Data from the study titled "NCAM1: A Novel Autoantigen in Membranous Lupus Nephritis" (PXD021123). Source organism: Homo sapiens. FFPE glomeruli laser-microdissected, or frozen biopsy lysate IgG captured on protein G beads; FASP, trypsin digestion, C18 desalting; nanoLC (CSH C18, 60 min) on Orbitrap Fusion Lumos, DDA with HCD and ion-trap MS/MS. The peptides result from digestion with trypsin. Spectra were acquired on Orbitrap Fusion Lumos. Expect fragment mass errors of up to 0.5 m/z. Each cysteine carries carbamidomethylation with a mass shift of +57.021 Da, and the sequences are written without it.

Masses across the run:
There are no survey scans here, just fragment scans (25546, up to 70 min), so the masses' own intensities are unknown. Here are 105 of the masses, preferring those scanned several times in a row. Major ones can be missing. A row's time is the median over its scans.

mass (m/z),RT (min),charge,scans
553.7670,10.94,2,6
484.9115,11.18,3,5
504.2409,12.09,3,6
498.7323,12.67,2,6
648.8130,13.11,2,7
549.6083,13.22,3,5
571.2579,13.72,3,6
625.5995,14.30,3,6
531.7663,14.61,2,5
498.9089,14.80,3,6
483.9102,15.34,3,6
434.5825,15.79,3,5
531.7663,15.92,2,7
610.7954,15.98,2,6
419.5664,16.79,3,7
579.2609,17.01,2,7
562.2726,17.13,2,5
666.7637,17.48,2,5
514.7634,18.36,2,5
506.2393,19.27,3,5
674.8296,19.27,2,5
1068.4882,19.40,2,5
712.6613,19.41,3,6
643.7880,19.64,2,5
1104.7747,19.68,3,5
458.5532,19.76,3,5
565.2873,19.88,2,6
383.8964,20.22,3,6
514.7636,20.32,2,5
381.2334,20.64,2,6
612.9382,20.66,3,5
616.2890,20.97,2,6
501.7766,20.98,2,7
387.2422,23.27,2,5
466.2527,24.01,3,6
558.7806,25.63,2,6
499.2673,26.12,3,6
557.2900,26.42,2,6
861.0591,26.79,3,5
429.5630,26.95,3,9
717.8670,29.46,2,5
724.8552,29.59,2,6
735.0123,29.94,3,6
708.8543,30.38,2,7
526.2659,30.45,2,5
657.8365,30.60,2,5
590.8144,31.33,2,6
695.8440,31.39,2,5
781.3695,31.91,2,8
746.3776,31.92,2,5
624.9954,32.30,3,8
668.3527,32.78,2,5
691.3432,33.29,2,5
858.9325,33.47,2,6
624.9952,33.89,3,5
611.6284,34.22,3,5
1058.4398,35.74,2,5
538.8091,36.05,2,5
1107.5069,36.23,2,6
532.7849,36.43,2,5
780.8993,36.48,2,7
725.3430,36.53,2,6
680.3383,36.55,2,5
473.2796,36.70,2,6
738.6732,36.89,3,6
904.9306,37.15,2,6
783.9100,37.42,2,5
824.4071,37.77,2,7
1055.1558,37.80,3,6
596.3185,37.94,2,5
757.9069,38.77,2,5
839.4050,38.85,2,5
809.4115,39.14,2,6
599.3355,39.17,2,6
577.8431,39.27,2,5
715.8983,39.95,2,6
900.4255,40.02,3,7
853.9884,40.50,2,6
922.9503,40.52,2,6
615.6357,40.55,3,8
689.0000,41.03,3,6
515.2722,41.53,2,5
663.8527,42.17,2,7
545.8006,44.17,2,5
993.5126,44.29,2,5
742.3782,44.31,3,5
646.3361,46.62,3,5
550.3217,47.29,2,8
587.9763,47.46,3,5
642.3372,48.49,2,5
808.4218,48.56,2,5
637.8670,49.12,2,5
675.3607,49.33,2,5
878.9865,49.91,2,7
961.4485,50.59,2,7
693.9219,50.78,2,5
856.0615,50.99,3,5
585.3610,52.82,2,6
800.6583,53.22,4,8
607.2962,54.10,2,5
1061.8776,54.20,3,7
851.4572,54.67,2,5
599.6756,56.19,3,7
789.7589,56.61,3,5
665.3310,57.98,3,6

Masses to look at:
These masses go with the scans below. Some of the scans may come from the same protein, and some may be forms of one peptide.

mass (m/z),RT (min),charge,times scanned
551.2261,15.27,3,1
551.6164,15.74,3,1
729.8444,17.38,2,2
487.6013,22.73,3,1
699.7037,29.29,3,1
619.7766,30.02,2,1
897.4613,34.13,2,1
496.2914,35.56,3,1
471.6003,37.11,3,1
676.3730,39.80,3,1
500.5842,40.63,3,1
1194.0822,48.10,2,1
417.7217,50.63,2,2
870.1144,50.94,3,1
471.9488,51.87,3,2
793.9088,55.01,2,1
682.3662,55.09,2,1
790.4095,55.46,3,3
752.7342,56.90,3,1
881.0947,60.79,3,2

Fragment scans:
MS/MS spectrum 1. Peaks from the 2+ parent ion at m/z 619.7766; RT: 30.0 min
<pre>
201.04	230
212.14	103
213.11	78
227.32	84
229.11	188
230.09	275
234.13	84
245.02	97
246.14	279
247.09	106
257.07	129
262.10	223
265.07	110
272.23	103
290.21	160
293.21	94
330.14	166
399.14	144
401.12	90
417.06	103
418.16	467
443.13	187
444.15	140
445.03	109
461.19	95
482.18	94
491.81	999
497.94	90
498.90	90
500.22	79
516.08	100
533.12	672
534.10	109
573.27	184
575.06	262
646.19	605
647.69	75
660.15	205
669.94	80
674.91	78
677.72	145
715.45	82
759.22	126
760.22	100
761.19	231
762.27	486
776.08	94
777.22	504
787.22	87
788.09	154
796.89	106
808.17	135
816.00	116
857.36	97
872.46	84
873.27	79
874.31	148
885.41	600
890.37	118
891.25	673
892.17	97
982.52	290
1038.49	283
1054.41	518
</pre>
Peak annotations: 229.11 y2 +LP | 1038.49 y9 | 201.04 b2 +EA | 330.14 b3 +E | 417.06 b4 +S | 399.14 b4-H2O
Best match: EAESM(ox)ATHHLP (50%); else none of these (50%)
Protein: MAP3K12-binding inhibitory protein 1 (MBIP, Q9NS73), if the peptide is right

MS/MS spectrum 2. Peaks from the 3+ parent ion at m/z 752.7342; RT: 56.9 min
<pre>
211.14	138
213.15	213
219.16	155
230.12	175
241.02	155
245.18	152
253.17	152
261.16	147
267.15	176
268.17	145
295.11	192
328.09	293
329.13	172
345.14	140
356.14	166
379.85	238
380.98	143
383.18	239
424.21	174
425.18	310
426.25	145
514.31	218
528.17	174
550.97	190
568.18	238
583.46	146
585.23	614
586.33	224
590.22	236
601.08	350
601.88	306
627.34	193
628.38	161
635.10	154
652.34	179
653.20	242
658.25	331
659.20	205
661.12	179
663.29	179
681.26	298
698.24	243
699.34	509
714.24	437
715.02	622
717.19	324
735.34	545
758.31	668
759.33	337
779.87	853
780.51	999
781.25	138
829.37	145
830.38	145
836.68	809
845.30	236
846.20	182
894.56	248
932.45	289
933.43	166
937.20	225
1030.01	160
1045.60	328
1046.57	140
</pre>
Peak annotations: 345.14 y3 +GLR | 245.18 y5 2+ +GS | 717.19 y7 +EV | 1045.60 y10 +RGD | 658.25 y12 2+ +LR | 714.24 y13 2+ +L | 829.37 b8 | 1046.57 y10 13C
Best match: SCLPGVSQLLRRGDEVGSGLR (90%)
Protein: Transcription factor HES-3 (HES3, Q5TGS1)

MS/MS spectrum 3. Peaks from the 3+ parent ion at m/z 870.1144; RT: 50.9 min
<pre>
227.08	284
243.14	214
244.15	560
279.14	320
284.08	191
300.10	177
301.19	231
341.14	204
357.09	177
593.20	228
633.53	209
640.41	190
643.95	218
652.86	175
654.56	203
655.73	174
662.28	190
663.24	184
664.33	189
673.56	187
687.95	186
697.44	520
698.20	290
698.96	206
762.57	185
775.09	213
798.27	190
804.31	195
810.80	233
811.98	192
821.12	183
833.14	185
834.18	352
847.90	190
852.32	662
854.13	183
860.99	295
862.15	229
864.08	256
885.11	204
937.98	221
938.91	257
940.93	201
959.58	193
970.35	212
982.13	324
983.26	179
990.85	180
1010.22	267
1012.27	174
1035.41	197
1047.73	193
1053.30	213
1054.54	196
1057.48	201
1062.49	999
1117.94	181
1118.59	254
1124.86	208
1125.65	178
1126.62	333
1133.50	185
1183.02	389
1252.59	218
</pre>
Peak annotations: 662.28 y11 2+ | 860.99 y15 2+ | 1012.27 y18 2+ +NGM | 1062.49 y19 2+ +T | 1183.02 y21 2+ +QI | 244.15 b2 +QD | 959.58 b18 2+ | 227.08 b2-NH3 | 970.35 b9-NH3
Best match: QDQITNGMVNAISTGNWSLKRFK (60%); else none of these (40%)
Protein: DNA-directed RNA polymerase III subunit RPC2 (POLR3B, Q9NW08), if the peptide is right

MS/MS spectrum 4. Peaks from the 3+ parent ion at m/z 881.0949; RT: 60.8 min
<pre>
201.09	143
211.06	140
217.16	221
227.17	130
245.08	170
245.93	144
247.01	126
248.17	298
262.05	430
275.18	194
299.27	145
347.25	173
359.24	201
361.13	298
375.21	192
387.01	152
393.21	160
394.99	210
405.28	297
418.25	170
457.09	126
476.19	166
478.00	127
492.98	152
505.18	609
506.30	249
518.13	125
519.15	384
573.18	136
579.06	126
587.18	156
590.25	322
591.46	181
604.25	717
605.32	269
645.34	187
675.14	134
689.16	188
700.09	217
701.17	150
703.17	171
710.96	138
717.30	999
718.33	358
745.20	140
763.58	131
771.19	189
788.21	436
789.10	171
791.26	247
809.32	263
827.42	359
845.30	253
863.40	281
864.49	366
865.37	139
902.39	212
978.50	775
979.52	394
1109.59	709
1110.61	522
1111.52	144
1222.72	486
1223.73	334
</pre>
Peak annotations: 248.17 y2 +TK | 347.25 y3 +V | 418.25 y4 +A | 505.18 y5 +S | 864.49 y8 +FLV | 978.50 y9 +N | 1109.59 y10 +M | 1222.72 y11 +L | 262.05 b2 +NM(ox) | 361.13 b3 +V | 476.19 b4 +D | 717.30 b6 +QL | 788.21 b7 +A | 902.39 b8 +N | 245.08 b2-NH3 | 587.18 b5-NH3 | 359.24 y7 2+ or b6 2+ | 604.25 b5 or y6 | 506.30 y5 13C | 718.33 b6 13C | 789.10 b7 13C | 865.37 y8 13C | 979.52 y9 13C | 1110.61 y10 13C | 1223.73 y11 13C
Best match: NM(ox)VDQLANCEDILMNFLVSAVTK (99%)
Protein: Exostosin-1 (EXT1, Q16394)

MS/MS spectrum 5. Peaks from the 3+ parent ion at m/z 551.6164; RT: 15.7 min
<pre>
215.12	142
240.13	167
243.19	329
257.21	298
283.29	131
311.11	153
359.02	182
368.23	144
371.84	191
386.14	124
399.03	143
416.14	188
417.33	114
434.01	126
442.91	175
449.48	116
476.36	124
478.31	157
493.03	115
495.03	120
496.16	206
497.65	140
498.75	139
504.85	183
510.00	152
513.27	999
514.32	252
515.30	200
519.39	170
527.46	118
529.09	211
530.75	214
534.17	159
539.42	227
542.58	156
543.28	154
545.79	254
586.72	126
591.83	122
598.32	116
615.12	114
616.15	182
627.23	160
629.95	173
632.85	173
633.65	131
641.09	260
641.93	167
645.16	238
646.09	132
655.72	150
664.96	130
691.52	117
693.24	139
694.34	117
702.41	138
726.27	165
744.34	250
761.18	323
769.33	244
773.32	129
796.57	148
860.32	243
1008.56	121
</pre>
Peak annotations: 513.27 y5 | 769.33 y7 +QQ | 504.85 y10 2+ +PAA | 645.16 b7 | 371.84 b8 2+ +P | 442.91 b10 2+ +AA | 311.11 b3-H2O | 627.23 b7-H2O | 416.14 y4 or b4 | 545.79 precursor-H2O 3+ | 514.32 y5 13C | 646.09 b7 13C
Best match: QLSSSAAPAAQQPPGSR (90%)
Protein: Two pore channel protein 1 (TPCN1, Q9ULQ1)

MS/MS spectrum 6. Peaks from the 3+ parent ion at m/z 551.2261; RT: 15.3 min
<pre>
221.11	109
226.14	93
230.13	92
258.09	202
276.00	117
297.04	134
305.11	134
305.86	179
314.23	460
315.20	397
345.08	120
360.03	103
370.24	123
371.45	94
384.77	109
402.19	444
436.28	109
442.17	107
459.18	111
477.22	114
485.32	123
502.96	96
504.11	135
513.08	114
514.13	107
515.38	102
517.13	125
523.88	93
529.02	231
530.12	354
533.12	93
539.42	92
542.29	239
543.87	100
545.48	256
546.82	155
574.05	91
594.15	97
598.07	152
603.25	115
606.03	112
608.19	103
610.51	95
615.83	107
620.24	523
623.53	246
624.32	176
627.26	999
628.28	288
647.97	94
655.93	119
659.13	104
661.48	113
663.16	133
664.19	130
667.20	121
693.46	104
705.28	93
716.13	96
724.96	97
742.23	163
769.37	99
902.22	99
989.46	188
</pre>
Peak annotations: 345.08 y3 +AVR | 402.19 y4 +G | 530.12 y5 +Q | 627.26 y6 +P | 314.23 y6 2+ | 742.23 y7 +D | 902.22 y8 +C | 989.46 y9 +S | 305.11 b3 +SGC | 663.16 b6 +TPC | 513.08 b9 2+ or y5-NH3 | 545.48 precursor-H2O 3+ | 628.28 y6 13C
Best match: SGCTPCSCDPQGAVR (99%)
Protein: Agrin (AGRN, O00468)

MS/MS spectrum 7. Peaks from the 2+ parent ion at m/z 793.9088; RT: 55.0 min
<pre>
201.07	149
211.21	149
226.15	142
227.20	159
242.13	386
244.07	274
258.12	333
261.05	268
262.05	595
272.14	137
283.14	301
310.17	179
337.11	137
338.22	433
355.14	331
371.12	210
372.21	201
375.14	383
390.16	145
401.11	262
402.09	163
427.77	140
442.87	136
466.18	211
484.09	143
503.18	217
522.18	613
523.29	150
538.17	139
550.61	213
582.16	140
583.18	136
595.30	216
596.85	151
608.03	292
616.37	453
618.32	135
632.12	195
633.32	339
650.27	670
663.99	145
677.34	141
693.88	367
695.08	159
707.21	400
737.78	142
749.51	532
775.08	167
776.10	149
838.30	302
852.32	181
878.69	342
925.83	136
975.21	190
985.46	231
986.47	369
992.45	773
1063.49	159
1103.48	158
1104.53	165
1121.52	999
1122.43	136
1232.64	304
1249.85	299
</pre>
Peak annotations: 262.05 y2 +DK | 375.14 y3 +L | 522.18 y4 +F | 650.27 y5 +Q | 749.51 y6 +V | 878.69 y7 +E | 992.45 y8 +N | 1121.52 y9 +E | 338.22 b3 +(pyro)-QLL | 466.18 b4 +Q | 595.30 b5 +E | 838.30 b7 +NE | 244.07 y2-H2O | 1103.48 y9-H2O | 1104.53 y9-NH3 | 310.17 a3 | 523.29 y4 13C | 1122.43 y9 13C
Best match: (pyro)-QLLQENEVQFLDK (99%)
Protein: Fibrinogen-like protein 1 (FGL1, Q08830)

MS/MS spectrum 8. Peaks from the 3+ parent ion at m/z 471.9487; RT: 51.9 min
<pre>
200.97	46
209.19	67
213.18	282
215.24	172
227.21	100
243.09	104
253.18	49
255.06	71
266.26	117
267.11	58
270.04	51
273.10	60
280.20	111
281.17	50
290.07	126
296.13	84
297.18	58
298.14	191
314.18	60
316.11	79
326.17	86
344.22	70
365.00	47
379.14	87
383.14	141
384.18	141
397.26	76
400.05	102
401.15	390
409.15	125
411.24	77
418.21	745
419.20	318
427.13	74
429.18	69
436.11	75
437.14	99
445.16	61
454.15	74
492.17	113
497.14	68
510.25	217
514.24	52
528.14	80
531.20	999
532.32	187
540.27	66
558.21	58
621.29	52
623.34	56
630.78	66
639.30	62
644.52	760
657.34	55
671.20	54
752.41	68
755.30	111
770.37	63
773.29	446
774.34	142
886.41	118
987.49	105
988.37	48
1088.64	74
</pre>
Peak annotations: 290.07 y2 +DR | 418.21 y3 +Q | 531.20 y4 +I | 266.26 y4 2+ | 644.52 y5 +I | 773.29 y6 +E | 886.41 y7 +L | 987.49 y8 +T | 1088.64 y9 +T | 213.18 b2 +IV | 326.17 b3 +L | 427.13 b4 +T | 528.14 b5 +T | 770.37 b7 +LE | 273.10 y2-NH3 | 400.05 y3-H2O | 401.15 y3-NH3 | 514.24 y4-NH3 | 755.30 y6-H2O | 409.15 b4-H2O | 510.25 b5-H2O | 623.34 b6-H2O | 752.41 b7-H2O | 298.14 a3 | 532.32 y4 13C | 774.34 y6 13C | 988.37 y8 13C
Best match: IVLTTLEIIQDR (99%)
Protein: Exostosin-1 (EXT1, Q16394)

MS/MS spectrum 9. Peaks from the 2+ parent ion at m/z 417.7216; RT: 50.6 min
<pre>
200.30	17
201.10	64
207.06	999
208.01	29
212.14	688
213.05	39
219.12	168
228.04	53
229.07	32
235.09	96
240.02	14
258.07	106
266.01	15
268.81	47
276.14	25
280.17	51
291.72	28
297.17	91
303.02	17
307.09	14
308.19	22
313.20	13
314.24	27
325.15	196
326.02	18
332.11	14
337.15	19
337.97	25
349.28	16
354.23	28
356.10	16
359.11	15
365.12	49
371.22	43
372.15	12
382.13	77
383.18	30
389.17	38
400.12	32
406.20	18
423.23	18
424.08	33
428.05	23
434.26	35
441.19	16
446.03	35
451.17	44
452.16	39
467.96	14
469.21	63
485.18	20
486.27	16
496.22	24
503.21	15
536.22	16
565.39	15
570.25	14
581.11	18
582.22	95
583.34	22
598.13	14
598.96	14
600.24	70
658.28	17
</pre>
Peak annotations: 219.12 y2 +SL | 276.14 y3 +G | 389.17 y4 +I | 600.24 y6 +PN | 235.09 b2 +SF | 201.10 y2-H2O | 258.07 y3-H2O | 371.22 y4-H2O | 582.22 y6-H2O | 428.05 b4-H2O | 207.06 a2 | 372.15 y4-H2O 13C
Best match: SFPNIGSL (99%)
Protein: Exostosin-2 (EXT2, Q93063)

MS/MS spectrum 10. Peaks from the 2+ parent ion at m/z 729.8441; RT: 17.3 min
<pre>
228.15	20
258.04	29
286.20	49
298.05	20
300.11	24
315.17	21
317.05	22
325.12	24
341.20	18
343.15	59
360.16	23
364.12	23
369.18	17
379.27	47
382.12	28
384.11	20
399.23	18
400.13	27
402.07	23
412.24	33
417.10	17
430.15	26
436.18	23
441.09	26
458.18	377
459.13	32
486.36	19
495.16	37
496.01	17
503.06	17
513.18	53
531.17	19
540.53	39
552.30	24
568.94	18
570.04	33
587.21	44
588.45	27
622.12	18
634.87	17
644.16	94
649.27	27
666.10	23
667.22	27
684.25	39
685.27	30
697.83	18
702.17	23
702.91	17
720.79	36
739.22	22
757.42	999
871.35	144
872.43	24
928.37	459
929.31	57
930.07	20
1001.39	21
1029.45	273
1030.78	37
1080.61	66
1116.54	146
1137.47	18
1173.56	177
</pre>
Peak annotations: 379.27 y3 +FGR | 1116.54 y9 | 1173.56 y10 +G | 286.20 b2 +ER | 343.15 b3 +G | 1080.61 b9 | 325.12 b3-H2O | 315.17 a3
Best match: ERGYETMVNFGR (80%); else none of these (20%)
Protein: Receptor expression-enhancing protein 3 (REEP3, Q6NUK4), if the peptide is right

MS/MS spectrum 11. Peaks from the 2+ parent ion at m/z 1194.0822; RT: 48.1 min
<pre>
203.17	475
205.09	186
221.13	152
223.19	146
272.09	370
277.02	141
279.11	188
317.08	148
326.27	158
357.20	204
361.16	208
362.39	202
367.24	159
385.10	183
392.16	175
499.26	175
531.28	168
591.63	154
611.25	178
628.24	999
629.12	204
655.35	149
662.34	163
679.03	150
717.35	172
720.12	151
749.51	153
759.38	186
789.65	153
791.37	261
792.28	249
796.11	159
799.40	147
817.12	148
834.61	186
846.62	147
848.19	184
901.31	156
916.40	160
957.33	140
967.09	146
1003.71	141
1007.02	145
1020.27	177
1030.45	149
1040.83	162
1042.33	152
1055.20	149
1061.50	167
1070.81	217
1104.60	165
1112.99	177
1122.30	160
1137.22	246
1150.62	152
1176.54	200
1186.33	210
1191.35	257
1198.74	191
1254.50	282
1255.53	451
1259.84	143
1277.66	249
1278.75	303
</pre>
Peak annotations: none made
Best match: no reliable match

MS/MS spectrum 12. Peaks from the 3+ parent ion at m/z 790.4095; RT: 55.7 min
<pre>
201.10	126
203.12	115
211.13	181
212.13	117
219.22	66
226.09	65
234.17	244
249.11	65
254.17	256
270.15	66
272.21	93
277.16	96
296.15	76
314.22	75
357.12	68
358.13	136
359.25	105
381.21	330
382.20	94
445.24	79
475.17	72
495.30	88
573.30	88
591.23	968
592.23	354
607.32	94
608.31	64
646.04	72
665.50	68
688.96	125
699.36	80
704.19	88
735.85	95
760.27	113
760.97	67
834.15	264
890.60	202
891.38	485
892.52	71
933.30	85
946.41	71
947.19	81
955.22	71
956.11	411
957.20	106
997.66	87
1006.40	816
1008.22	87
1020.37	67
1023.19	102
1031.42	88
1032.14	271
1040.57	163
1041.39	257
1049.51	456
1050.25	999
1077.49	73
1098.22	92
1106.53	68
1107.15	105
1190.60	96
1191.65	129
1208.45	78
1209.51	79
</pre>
Peak annotations: 234.17 y2 +SK | 381.21 y3 +F | 591.23 y5 +PL | 296.15 y5 2+ | 704.19 y6 +I | 890.60 y8 +VS | 760.27 y13 2+ | 834.15 y14 2+ +F | 891.38 y15 2+ +N | 1049.51 y18 2+ +STE | 1106.53 y19 2+ +I | 272.21 b3 +ASI | 573.30 y5-H2O | 946.41 y16-H2O 2+ | 1040.57 y18-H2O 2+ | 254.17 b3-H2O | 1006.40 b9 or y17 2+ | 382.20 y3 13C | 592.23 y5 13C
Best match: ASISTENFRPNFDVSIPLFSK (99%)
Protein: Exostosin-1 (EXT1, Q16394)

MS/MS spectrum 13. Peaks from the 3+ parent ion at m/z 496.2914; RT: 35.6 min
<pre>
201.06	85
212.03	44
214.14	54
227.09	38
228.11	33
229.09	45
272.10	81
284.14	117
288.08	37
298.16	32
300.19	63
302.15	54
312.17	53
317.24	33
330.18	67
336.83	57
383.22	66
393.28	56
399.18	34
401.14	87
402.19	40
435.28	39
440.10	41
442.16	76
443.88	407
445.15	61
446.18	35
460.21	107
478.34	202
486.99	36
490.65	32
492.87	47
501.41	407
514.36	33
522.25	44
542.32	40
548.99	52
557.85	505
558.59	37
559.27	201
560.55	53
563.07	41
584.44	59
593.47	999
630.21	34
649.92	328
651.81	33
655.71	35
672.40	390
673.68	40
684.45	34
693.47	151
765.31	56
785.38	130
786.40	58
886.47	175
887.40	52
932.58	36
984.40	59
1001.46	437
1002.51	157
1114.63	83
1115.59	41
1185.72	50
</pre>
Peak annotations: 317.24 y2 +K(me)R | 445.15 y3 +Q | 559.27 y4 +N | 672.40 y5 +I | 785.38 y6 +I | 393.28 y6 2+ | 886.47 y7 +T | 443.88 y7 2+ | 1001.46 y8 +D | 501.41 y8 2+ | 1114.63 y9 +I | 557.85 y9 2+ | 1185.72 y10 +A | 593.47 y10 2+ | 649.92 y11 2+ +I | 693.47 y12 2+ +S | 302.15 b3 +TSI | 284.14 b3-H2O | 399.18 b8-H2O 2+ | 786.40 y6 13C | 887.40 y7 13C | 1002.51 y8 13C | 1115.59 y9 13C
Best match: TSIAIDTIINQK(me)R (90%)
Protein: ATP synthase F(1) complex subunit alpha, mitochondrial (ATP5F1A, P25705)

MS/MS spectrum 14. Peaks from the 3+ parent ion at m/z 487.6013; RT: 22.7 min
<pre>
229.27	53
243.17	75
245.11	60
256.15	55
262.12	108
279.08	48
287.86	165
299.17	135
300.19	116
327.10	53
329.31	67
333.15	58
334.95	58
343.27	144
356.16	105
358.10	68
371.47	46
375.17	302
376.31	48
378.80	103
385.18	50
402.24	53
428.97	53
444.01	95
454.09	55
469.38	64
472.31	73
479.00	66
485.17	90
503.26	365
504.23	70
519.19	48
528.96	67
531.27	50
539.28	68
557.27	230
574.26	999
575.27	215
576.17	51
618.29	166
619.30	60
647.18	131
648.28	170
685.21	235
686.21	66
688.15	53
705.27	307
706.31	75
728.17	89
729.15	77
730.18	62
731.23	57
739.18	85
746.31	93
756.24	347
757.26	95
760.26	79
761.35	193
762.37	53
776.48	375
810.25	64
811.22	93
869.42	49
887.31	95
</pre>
Peak annotations: 262.12 y2 +SR | 375.17 y3 +L | 503.26 y4 +Q | 574.26 y5 +A | 287.86 y5 2+ | 705.27 y6 +M | 776.48 y7 +A | 256.15 b2 +IK(me) | 385.18 b3 +E | 557.27 b5 +TA | 685.21 b6 +Q | 343.27 b6 2+ | 756.24 b7 +A | 378.80 b7 2+ | 887.31 b8 +M | 245.11 y2-NH3 | 358.10 y3-NH3 | 485.17 y4-H2O | 869.42 b8-H2O | 376.31 y3 13C | 504.23 y4 13C | 575.27 y5 13C | 686.21 b6 13C | 706.31 y6 13C | 757.26 b7 13C
Best match: IK(me)ETAQAMAQLSR (80%); else none of these (20%)
Protein: Exostosin-2 (EXT2, Q93063), if the peptide is right

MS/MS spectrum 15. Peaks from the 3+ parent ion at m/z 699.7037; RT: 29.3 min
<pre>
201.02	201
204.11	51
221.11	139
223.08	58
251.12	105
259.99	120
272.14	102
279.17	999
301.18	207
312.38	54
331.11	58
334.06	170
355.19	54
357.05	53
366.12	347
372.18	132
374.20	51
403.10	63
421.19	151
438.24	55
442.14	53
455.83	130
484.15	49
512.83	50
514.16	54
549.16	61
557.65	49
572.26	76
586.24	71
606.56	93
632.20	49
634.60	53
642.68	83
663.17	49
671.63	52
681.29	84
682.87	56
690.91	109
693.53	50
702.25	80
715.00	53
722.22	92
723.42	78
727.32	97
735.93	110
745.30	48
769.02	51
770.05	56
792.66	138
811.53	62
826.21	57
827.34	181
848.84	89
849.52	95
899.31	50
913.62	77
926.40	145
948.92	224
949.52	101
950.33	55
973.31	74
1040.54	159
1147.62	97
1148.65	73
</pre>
Peak annotations: 374.20 y3 +QAR | 702.25 y6 +AQE | 735.93 y12 2+ | 792.66 y13 2+ +L | 848.84 y14 2+ +L | 913.62 y15 2+ +E | 948.92 y16 2+ +A | 201.02 b2 +AE | 272.14 b3 +A | 514.16 b5 +EL | 926.40 b16 2+ or y8-H2O
Best match: AEAELLQQQK(me)ELAQEQAR (65%); else AEAELLQQQKE(me)LAQEQAR (15%); else AEAELLQQQKELAQE(me)QAR (5%)
Protein: Plectin (PLEC, Q15149)

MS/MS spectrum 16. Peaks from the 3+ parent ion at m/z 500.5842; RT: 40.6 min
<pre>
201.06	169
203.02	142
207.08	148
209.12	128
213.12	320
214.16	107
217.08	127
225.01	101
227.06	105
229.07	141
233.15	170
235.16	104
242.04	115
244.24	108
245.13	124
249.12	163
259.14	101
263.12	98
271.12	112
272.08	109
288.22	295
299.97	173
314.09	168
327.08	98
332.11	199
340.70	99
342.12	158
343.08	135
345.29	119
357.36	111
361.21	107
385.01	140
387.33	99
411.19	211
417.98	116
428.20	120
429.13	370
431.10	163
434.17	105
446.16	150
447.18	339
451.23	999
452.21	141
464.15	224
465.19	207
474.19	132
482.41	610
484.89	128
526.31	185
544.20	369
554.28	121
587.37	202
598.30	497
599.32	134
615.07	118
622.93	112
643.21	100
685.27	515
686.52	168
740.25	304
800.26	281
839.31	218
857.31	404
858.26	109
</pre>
Peak annotations: 288.22 y2 +IR | 451.23 y3 +Y | 598.30 y4 +F | 685.27 y5 +S | 800.26 y6 +D | 857.31 y7 +G | 213.12 b2 +IV | 342.12 b3 +E | 544.20 b5 +SD | 643.21 b6 +V | 271.12 y2-NH3 | 434.17 y3-NH3 | 411.19 b4-H2O | 429.13 y7 2+ or b4 | 452.21 y3 13C | 599.32 y4 13C | 858.26 y7 13C
Best match: IVESDVGDSFYIR (99%)
Protein: Tight junction protein 1 (TJP1, Q07157)

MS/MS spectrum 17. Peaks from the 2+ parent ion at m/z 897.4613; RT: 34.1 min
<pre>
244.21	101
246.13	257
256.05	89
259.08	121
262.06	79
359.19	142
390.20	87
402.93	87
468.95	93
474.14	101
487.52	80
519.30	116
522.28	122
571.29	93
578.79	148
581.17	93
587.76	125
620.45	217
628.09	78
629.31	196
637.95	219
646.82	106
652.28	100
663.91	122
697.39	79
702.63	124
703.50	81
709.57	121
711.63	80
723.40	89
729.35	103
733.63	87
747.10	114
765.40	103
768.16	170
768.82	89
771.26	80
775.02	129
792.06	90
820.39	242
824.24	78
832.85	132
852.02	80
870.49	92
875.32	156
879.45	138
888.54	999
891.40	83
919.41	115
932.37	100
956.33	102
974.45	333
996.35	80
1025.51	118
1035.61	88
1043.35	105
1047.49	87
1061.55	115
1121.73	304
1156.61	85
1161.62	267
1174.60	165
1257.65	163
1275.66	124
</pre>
Peak annotations: 246.13 y2 +VK | 359.19 y3 +L | 519.30 y4 +C | 620.45 y5 +T | 820.39 y7 +SL | 919.41 y8 +V | 1047.49 y9 +Q | 1161.62 y10 +N | 259.08 b2 +EE | 390.20 b3 +M | 875.32 b7 | 974.45 b8 +V | 1061.55 b9 +S | 1174.60 b10 +L | 1275.66 b11 +T | 729.35 b6-H2O | 1156.61 b10-H2O | 1257.65 b11-H2O | 888.54 precursor-H2O 2+
Best match: EEMTK(me)NQVSLTCLVK (90%)
Protein: Immunoglobulin heavy constant gamma 3 (IGHG3, P01860) (or a close relative)

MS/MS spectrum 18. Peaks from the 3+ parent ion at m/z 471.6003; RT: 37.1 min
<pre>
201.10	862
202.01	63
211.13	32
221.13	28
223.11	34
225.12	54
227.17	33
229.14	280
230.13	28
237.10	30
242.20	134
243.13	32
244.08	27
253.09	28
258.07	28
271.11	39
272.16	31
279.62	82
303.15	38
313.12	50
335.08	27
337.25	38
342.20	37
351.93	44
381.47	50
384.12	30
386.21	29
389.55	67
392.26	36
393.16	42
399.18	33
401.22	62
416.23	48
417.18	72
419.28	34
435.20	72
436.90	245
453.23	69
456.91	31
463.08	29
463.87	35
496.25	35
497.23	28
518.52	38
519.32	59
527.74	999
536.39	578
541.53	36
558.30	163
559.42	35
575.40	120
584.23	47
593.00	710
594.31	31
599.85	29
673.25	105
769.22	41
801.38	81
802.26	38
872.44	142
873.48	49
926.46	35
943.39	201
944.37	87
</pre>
Peak annotations: 303.15 y2 +QR | 416.23 y3 +L | 558.30 y4 +K(me) | 279.62 y4 2+ | 673.25 y5 +D | 801.38 y6 +Q | 401.22 y6 2+ | 872.44 y7 +A | 436.90 y7 2+ | 943.39 y8 +A | 536.39 y9 2+ +Q | 593.00 y10 2+ +L | 229.14 b2 +DL | 342.20 b3 +L | 399.18 y3-NH3 | 201.10 a2 | 527.74 y9-H2O 2+ or y9-NH3 2+ | 559.42 y4 13C | 802.26 y6 13C | 873.48 y7 13C | 944.37 y8 13C
Best match: DLLQAAQDK(me)LQR (90%)
Protein: Laminin subunit beta-2 (LAMB2, P55268)

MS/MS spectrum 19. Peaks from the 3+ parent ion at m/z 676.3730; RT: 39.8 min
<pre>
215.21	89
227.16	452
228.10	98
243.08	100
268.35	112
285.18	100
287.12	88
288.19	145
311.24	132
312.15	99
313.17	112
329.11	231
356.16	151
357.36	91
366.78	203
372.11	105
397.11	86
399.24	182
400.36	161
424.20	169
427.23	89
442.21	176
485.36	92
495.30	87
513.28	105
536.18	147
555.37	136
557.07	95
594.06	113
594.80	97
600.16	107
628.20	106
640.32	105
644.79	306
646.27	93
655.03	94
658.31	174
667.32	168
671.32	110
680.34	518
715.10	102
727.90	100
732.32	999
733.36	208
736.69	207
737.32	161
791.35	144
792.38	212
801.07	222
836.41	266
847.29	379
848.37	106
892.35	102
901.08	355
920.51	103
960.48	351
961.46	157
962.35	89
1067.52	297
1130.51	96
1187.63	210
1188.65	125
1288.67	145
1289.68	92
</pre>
Peak annotations: 312.15 y2 +HR | 536.18 y4 +HS | 732.32 y6 +PV | 366.78 y6 2+ | 847.29 y7 +D | 960.48 y8 +I | 1130.51 y10 +GI | 1187.63 y11 +G | 594.80 y11 2+ | 1288.67 y12 +T | 644.79 y12 2+ | 680.34 y13 2+ +A | 801.07 y15 2+ +QI | 836.41 y16 2+ +A | 901.08 y17 2+ +E | 227.16 b2 +LL | 356.16 b3 +E | 427.23 b4 +A | 555.37 b5 +Q | 1067.52 b11 | 399.24 y3 or a4 | 424.20 y7 2+ or y12-H2O 3+ | 737.32 y14 2+ or b15-H2O 2+ | 733.36 y6 13C | 848.37 y7 13C | 961.46 y8 13C | 1188.65 y11 13C | 1289.68 y12 13C
Best match: LLEAQIATGGIIDPVHSHR (99%)
Protein: Plectin (PLEC, Q15149) (or a close relative)

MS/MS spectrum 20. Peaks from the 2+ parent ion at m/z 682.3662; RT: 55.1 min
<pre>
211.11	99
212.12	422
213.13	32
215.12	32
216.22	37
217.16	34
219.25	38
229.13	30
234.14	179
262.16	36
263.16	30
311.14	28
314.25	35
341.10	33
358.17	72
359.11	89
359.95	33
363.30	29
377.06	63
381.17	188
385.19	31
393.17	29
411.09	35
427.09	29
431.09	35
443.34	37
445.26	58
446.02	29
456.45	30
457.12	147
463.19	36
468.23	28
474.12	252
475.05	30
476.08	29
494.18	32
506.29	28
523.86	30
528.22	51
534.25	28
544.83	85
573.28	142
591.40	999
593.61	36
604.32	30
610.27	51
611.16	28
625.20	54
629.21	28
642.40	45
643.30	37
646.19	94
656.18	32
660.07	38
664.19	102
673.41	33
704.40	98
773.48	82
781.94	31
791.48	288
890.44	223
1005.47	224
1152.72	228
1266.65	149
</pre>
Compared with scan 12, the neutral mass is about 1005.49 Da lighter. The peaks in common include that scan's y2, y3, y5, y6 and y8.
Peak annotations: 234.14 y2 +SK | 381.17 y3 +F | 591.40 y5 +PL | 704.40 y6 +I | 791.48 y7 +S | 890.44 y8 +V | 1005.47 y9 +D | 1152.72 y10 +F | 1266.65 y11 +N | 212.12 b2 +PN | 359.11 b3 +F | 474.12 b4 +D | 573.28 b5 +V | 341.10 b3-H2O | 457.12 b4-NH3 | 642.40 b6-H2O | 773.48 y7-H2O or b7 | 673.41 precursor-H2O 2+ | 475.05 b4 13C
Best match: PNFDVSIPLFSK (99%)
Protein: Exostosin-1 (EXT1, Q16394)

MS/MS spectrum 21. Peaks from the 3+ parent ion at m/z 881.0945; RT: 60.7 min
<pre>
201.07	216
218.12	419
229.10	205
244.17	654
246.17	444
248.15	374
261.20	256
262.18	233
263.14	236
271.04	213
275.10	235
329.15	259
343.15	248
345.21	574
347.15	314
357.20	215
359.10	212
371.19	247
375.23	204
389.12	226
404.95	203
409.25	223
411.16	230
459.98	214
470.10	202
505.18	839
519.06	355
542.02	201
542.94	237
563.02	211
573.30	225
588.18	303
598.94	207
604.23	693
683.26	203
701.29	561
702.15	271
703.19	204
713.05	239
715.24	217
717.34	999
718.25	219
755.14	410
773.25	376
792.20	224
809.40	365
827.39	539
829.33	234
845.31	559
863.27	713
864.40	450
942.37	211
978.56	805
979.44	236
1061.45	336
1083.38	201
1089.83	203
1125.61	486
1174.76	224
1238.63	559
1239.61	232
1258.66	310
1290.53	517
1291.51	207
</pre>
The same precursor as scan 4 and at about the same time. A modification may sit on another residue here, which would move the fragments between the two sites. Recurring here: that scan's y2, y3, y5 and y9.
Peak annotations: 248.15 y2 +TK | 347.15 y3 +V | 505.18 y5 +SA | 604.23 y6 +V | 717.34 y7 +L | 359.10 y7 2+ | 978.56 y9 +NF | 1125.61 y10 +M(ox) | 1238.63 y11 +L | 246.17 b2 +NM | 345.21 b3 +V | 459.98 b4 +D | 588.18 b5 +Q | 701.29 b6 +L | 1290.53 b11 | 329.15 y3-H2O | 229.10 b2-NH3 | 683.26 b6-H2O | 218.12 a2 | 702.15 b6 13C | 718.25 y7 13C | 979.44 y9 13C | 1239.61 y11 13C | 1291.51 b11 13C
Best match: NMVDQLANCEDILM(ox)NFLVSAVTK (99%)
Protein: Exostosin-1 (EXT1, Q16394)

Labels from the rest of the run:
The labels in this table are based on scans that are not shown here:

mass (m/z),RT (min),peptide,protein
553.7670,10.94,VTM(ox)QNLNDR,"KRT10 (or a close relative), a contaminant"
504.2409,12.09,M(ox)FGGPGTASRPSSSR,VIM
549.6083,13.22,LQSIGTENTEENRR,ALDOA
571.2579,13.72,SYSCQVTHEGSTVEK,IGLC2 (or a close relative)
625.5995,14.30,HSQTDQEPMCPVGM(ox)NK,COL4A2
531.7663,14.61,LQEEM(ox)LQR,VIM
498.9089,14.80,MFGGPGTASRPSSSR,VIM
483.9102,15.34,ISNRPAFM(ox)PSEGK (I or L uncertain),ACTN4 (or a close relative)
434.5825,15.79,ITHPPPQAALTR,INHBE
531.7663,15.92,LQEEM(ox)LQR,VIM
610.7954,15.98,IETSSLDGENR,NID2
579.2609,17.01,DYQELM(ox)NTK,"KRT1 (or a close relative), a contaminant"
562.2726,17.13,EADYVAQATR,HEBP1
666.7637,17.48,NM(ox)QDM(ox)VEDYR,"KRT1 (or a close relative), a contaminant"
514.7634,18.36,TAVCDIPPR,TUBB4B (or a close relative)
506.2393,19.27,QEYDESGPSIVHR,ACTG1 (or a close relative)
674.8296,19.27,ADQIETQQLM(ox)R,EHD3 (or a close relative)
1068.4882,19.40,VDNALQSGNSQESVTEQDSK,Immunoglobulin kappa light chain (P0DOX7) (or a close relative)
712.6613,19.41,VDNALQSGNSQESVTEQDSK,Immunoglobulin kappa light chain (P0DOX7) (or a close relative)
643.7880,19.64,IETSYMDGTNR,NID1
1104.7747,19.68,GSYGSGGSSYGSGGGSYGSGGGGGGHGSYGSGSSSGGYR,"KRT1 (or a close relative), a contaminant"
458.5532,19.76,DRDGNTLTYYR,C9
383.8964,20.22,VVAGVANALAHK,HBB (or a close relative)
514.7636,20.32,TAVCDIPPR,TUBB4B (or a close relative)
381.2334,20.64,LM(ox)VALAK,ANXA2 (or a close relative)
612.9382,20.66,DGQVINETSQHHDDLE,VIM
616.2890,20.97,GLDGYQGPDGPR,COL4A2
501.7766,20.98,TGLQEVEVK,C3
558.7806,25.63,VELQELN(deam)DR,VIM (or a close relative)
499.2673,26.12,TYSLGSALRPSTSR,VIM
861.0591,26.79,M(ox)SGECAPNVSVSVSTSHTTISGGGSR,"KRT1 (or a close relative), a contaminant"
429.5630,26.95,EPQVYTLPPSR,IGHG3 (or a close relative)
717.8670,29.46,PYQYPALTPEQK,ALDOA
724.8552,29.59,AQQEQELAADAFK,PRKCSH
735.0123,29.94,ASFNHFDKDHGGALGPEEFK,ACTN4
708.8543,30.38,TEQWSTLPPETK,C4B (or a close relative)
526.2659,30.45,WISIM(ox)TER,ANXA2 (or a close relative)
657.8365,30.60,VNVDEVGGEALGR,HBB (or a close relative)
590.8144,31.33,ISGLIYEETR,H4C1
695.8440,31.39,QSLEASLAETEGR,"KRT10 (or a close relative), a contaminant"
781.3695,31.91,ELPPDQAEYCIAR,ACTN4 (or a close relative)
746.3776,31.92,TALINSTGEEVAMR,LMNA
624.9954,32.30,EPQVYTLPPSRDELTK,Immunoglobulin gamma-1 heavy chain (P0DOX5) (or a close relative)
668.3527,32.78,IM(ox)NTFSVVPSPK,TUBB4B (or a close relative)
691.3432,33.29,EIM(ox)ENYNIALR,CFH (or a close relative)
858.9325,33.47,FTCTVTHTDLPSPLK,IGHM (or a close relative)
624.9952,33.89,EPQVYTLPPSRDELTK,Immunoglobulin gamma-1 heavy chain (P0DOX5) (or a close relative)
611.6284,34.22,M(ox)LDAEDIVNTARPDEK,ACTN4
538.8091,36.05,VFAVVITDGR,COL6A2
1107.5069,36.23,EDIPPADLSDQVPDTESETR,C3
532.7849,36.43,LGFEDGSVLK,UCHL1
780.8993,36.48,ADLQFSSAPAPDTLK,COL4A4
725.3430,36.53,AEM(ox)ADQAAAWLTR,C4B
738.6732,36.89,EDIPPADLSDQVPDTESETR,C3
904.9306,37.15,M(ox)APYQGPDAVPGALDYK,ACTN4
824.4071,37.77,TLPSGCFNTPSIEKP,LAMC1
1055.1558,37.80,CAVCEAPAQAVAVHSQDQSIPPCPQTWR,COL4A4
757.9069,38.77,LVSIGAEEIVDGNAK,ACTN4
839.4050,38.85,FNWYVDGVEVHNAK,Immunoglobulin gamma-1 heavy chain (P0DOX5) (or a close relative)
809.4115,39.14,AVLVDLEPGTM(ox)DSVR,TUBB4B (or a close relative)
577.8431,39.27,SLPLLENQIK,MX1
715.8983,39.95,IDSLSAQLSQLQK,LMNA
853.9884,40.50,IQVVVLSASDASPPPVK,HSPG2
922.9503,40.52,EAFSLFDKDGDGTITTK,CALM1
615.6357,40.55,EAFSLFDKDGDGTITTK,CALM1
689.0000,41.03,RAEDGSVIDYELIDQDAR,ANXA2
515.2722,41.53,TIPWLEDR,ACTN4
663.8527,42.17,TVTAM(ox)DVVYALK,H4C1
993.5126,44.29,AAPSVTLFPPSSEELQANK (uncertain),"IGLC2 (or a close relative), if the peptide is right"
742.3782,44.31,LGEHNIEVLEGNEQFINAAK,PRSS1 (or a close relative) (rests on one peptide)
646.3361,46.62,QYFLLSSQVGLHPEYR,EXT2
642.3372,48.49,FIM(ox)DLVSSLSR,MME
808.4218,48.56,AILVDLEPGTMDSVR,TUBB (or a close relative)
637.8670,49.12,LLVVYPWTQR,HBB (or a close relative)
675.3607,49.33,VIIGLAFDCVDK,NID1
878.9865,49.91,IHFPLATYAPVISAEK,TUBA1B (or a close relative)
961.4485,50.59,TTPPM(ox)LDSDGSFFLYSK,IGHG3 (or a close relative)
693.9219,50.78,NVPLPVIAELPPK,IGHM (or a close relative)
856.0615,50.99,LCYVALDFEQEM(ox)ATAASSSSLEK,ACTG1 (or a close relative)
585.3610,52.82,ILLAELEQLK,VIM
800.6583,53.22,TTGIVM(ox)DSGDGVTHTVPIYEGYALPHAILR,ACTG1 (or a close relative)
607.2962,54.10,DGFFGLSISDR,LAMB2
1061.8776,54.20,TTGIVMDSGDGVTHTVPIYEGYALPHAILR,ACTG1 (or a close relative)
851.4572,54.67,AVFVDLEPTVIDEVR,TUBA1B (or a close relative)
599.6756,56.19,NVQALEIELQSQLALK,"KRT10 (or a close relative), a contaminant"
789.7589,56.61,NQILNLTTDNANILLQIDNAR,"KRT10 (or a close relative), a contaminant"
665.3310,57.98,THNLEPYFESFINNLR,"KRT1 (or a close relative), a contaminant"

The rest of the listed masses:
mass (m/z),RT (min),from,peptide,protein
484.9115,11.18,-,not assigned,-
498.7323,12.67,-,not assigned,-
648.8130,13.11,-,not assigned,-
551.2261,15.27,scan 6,SGCTPCSCDPQGAVR,AGRN
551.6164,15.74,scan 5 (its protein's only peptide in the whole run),QLSSSAAPAAQQPPGSR,TPCN1 (rests on one peptide)
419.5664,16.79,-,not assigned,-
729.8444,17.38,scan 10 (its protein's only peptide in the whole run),ERGYETMVNFGR (uncertain),"REEP3, if the peptide is right (rests on one peptide)"
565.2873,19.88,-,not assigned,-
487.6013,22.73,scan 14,IK(me)ETAQAMAQLSR (uncertain),"EXT2, if the peptide is right"
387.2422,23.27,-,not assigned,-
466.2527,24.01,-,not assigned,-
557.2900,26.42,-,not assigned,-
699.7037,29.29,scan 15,AEAELLQQQK(me)ELAQEQAR (site uncertain),PLEC
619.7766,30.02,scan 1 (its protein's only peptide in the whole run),EAESM(ox)ATHHLP (uncertain),"MBIP, if the peptide is right (rests on one peptide)"
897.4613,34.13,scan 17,EEMTK(me)NQVSLTCLVK,IGHG3 (or a close relative)
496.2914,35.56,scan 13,TSIAIDTIINQK(me)R,ATP5F1A
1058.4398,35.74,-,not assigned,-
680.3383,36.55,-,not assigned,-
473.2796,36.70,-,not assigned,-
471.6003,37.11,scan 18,DLLQAAQDK(me)LQR,LAMB2
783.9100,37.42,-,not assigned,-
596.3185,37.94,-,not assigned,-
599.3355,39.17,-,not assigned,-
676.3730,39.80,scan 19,LLEAQIATGGIIDPVHSHR,PLEC (or a close relative)
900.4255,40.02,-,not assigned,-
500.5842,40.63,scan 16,IVESDVGDSFYIR,TJP1
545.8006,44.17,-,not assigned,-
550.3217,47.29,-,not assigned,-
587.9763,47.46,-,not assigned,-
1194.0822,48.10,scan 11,not assigned,-
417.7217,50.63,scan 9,SFPNIGSL,EXT2
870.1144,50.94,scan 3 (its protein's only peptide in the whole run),QDQITNGMVNAISTGNWSLKRFK (uncertain),"POLR3B, if the peptide is right (rests on one peptide)"
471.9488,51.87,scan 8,IVLTTLEIIQDR,EXT1
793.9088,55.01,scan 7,(pyro)-QLLQENEVQFLDK,FGL1
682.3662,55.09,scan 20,PNFDVSIPLFSK,EXT1
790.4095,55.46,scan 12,ASISTENFRPNFDVSIPLFSK,EXT1
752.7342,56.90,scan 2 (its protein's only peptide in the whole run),SCLPGVSQLLRRGDEVGSGLR,HES3 (rests on one peptide)
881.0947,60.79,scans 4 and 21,NMVDQLANCEDILM(ox)NFLVSAVTK,EXT1

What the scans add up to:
- Scans 4, 8, 12, 20 and 21: 4 peptides of Exostosin-1 (EXT1, Q16394). These scans cover residues 219-239, 422-433 and 644-666 of its 746 residues.
- Scans 15 and 19: 2 peptides of Plectin (PLEC, Q15149). These scans cover residues 2464-2481 and 3601-3619 of its 4684 residues. 1 of the peptides could also come from a close relative.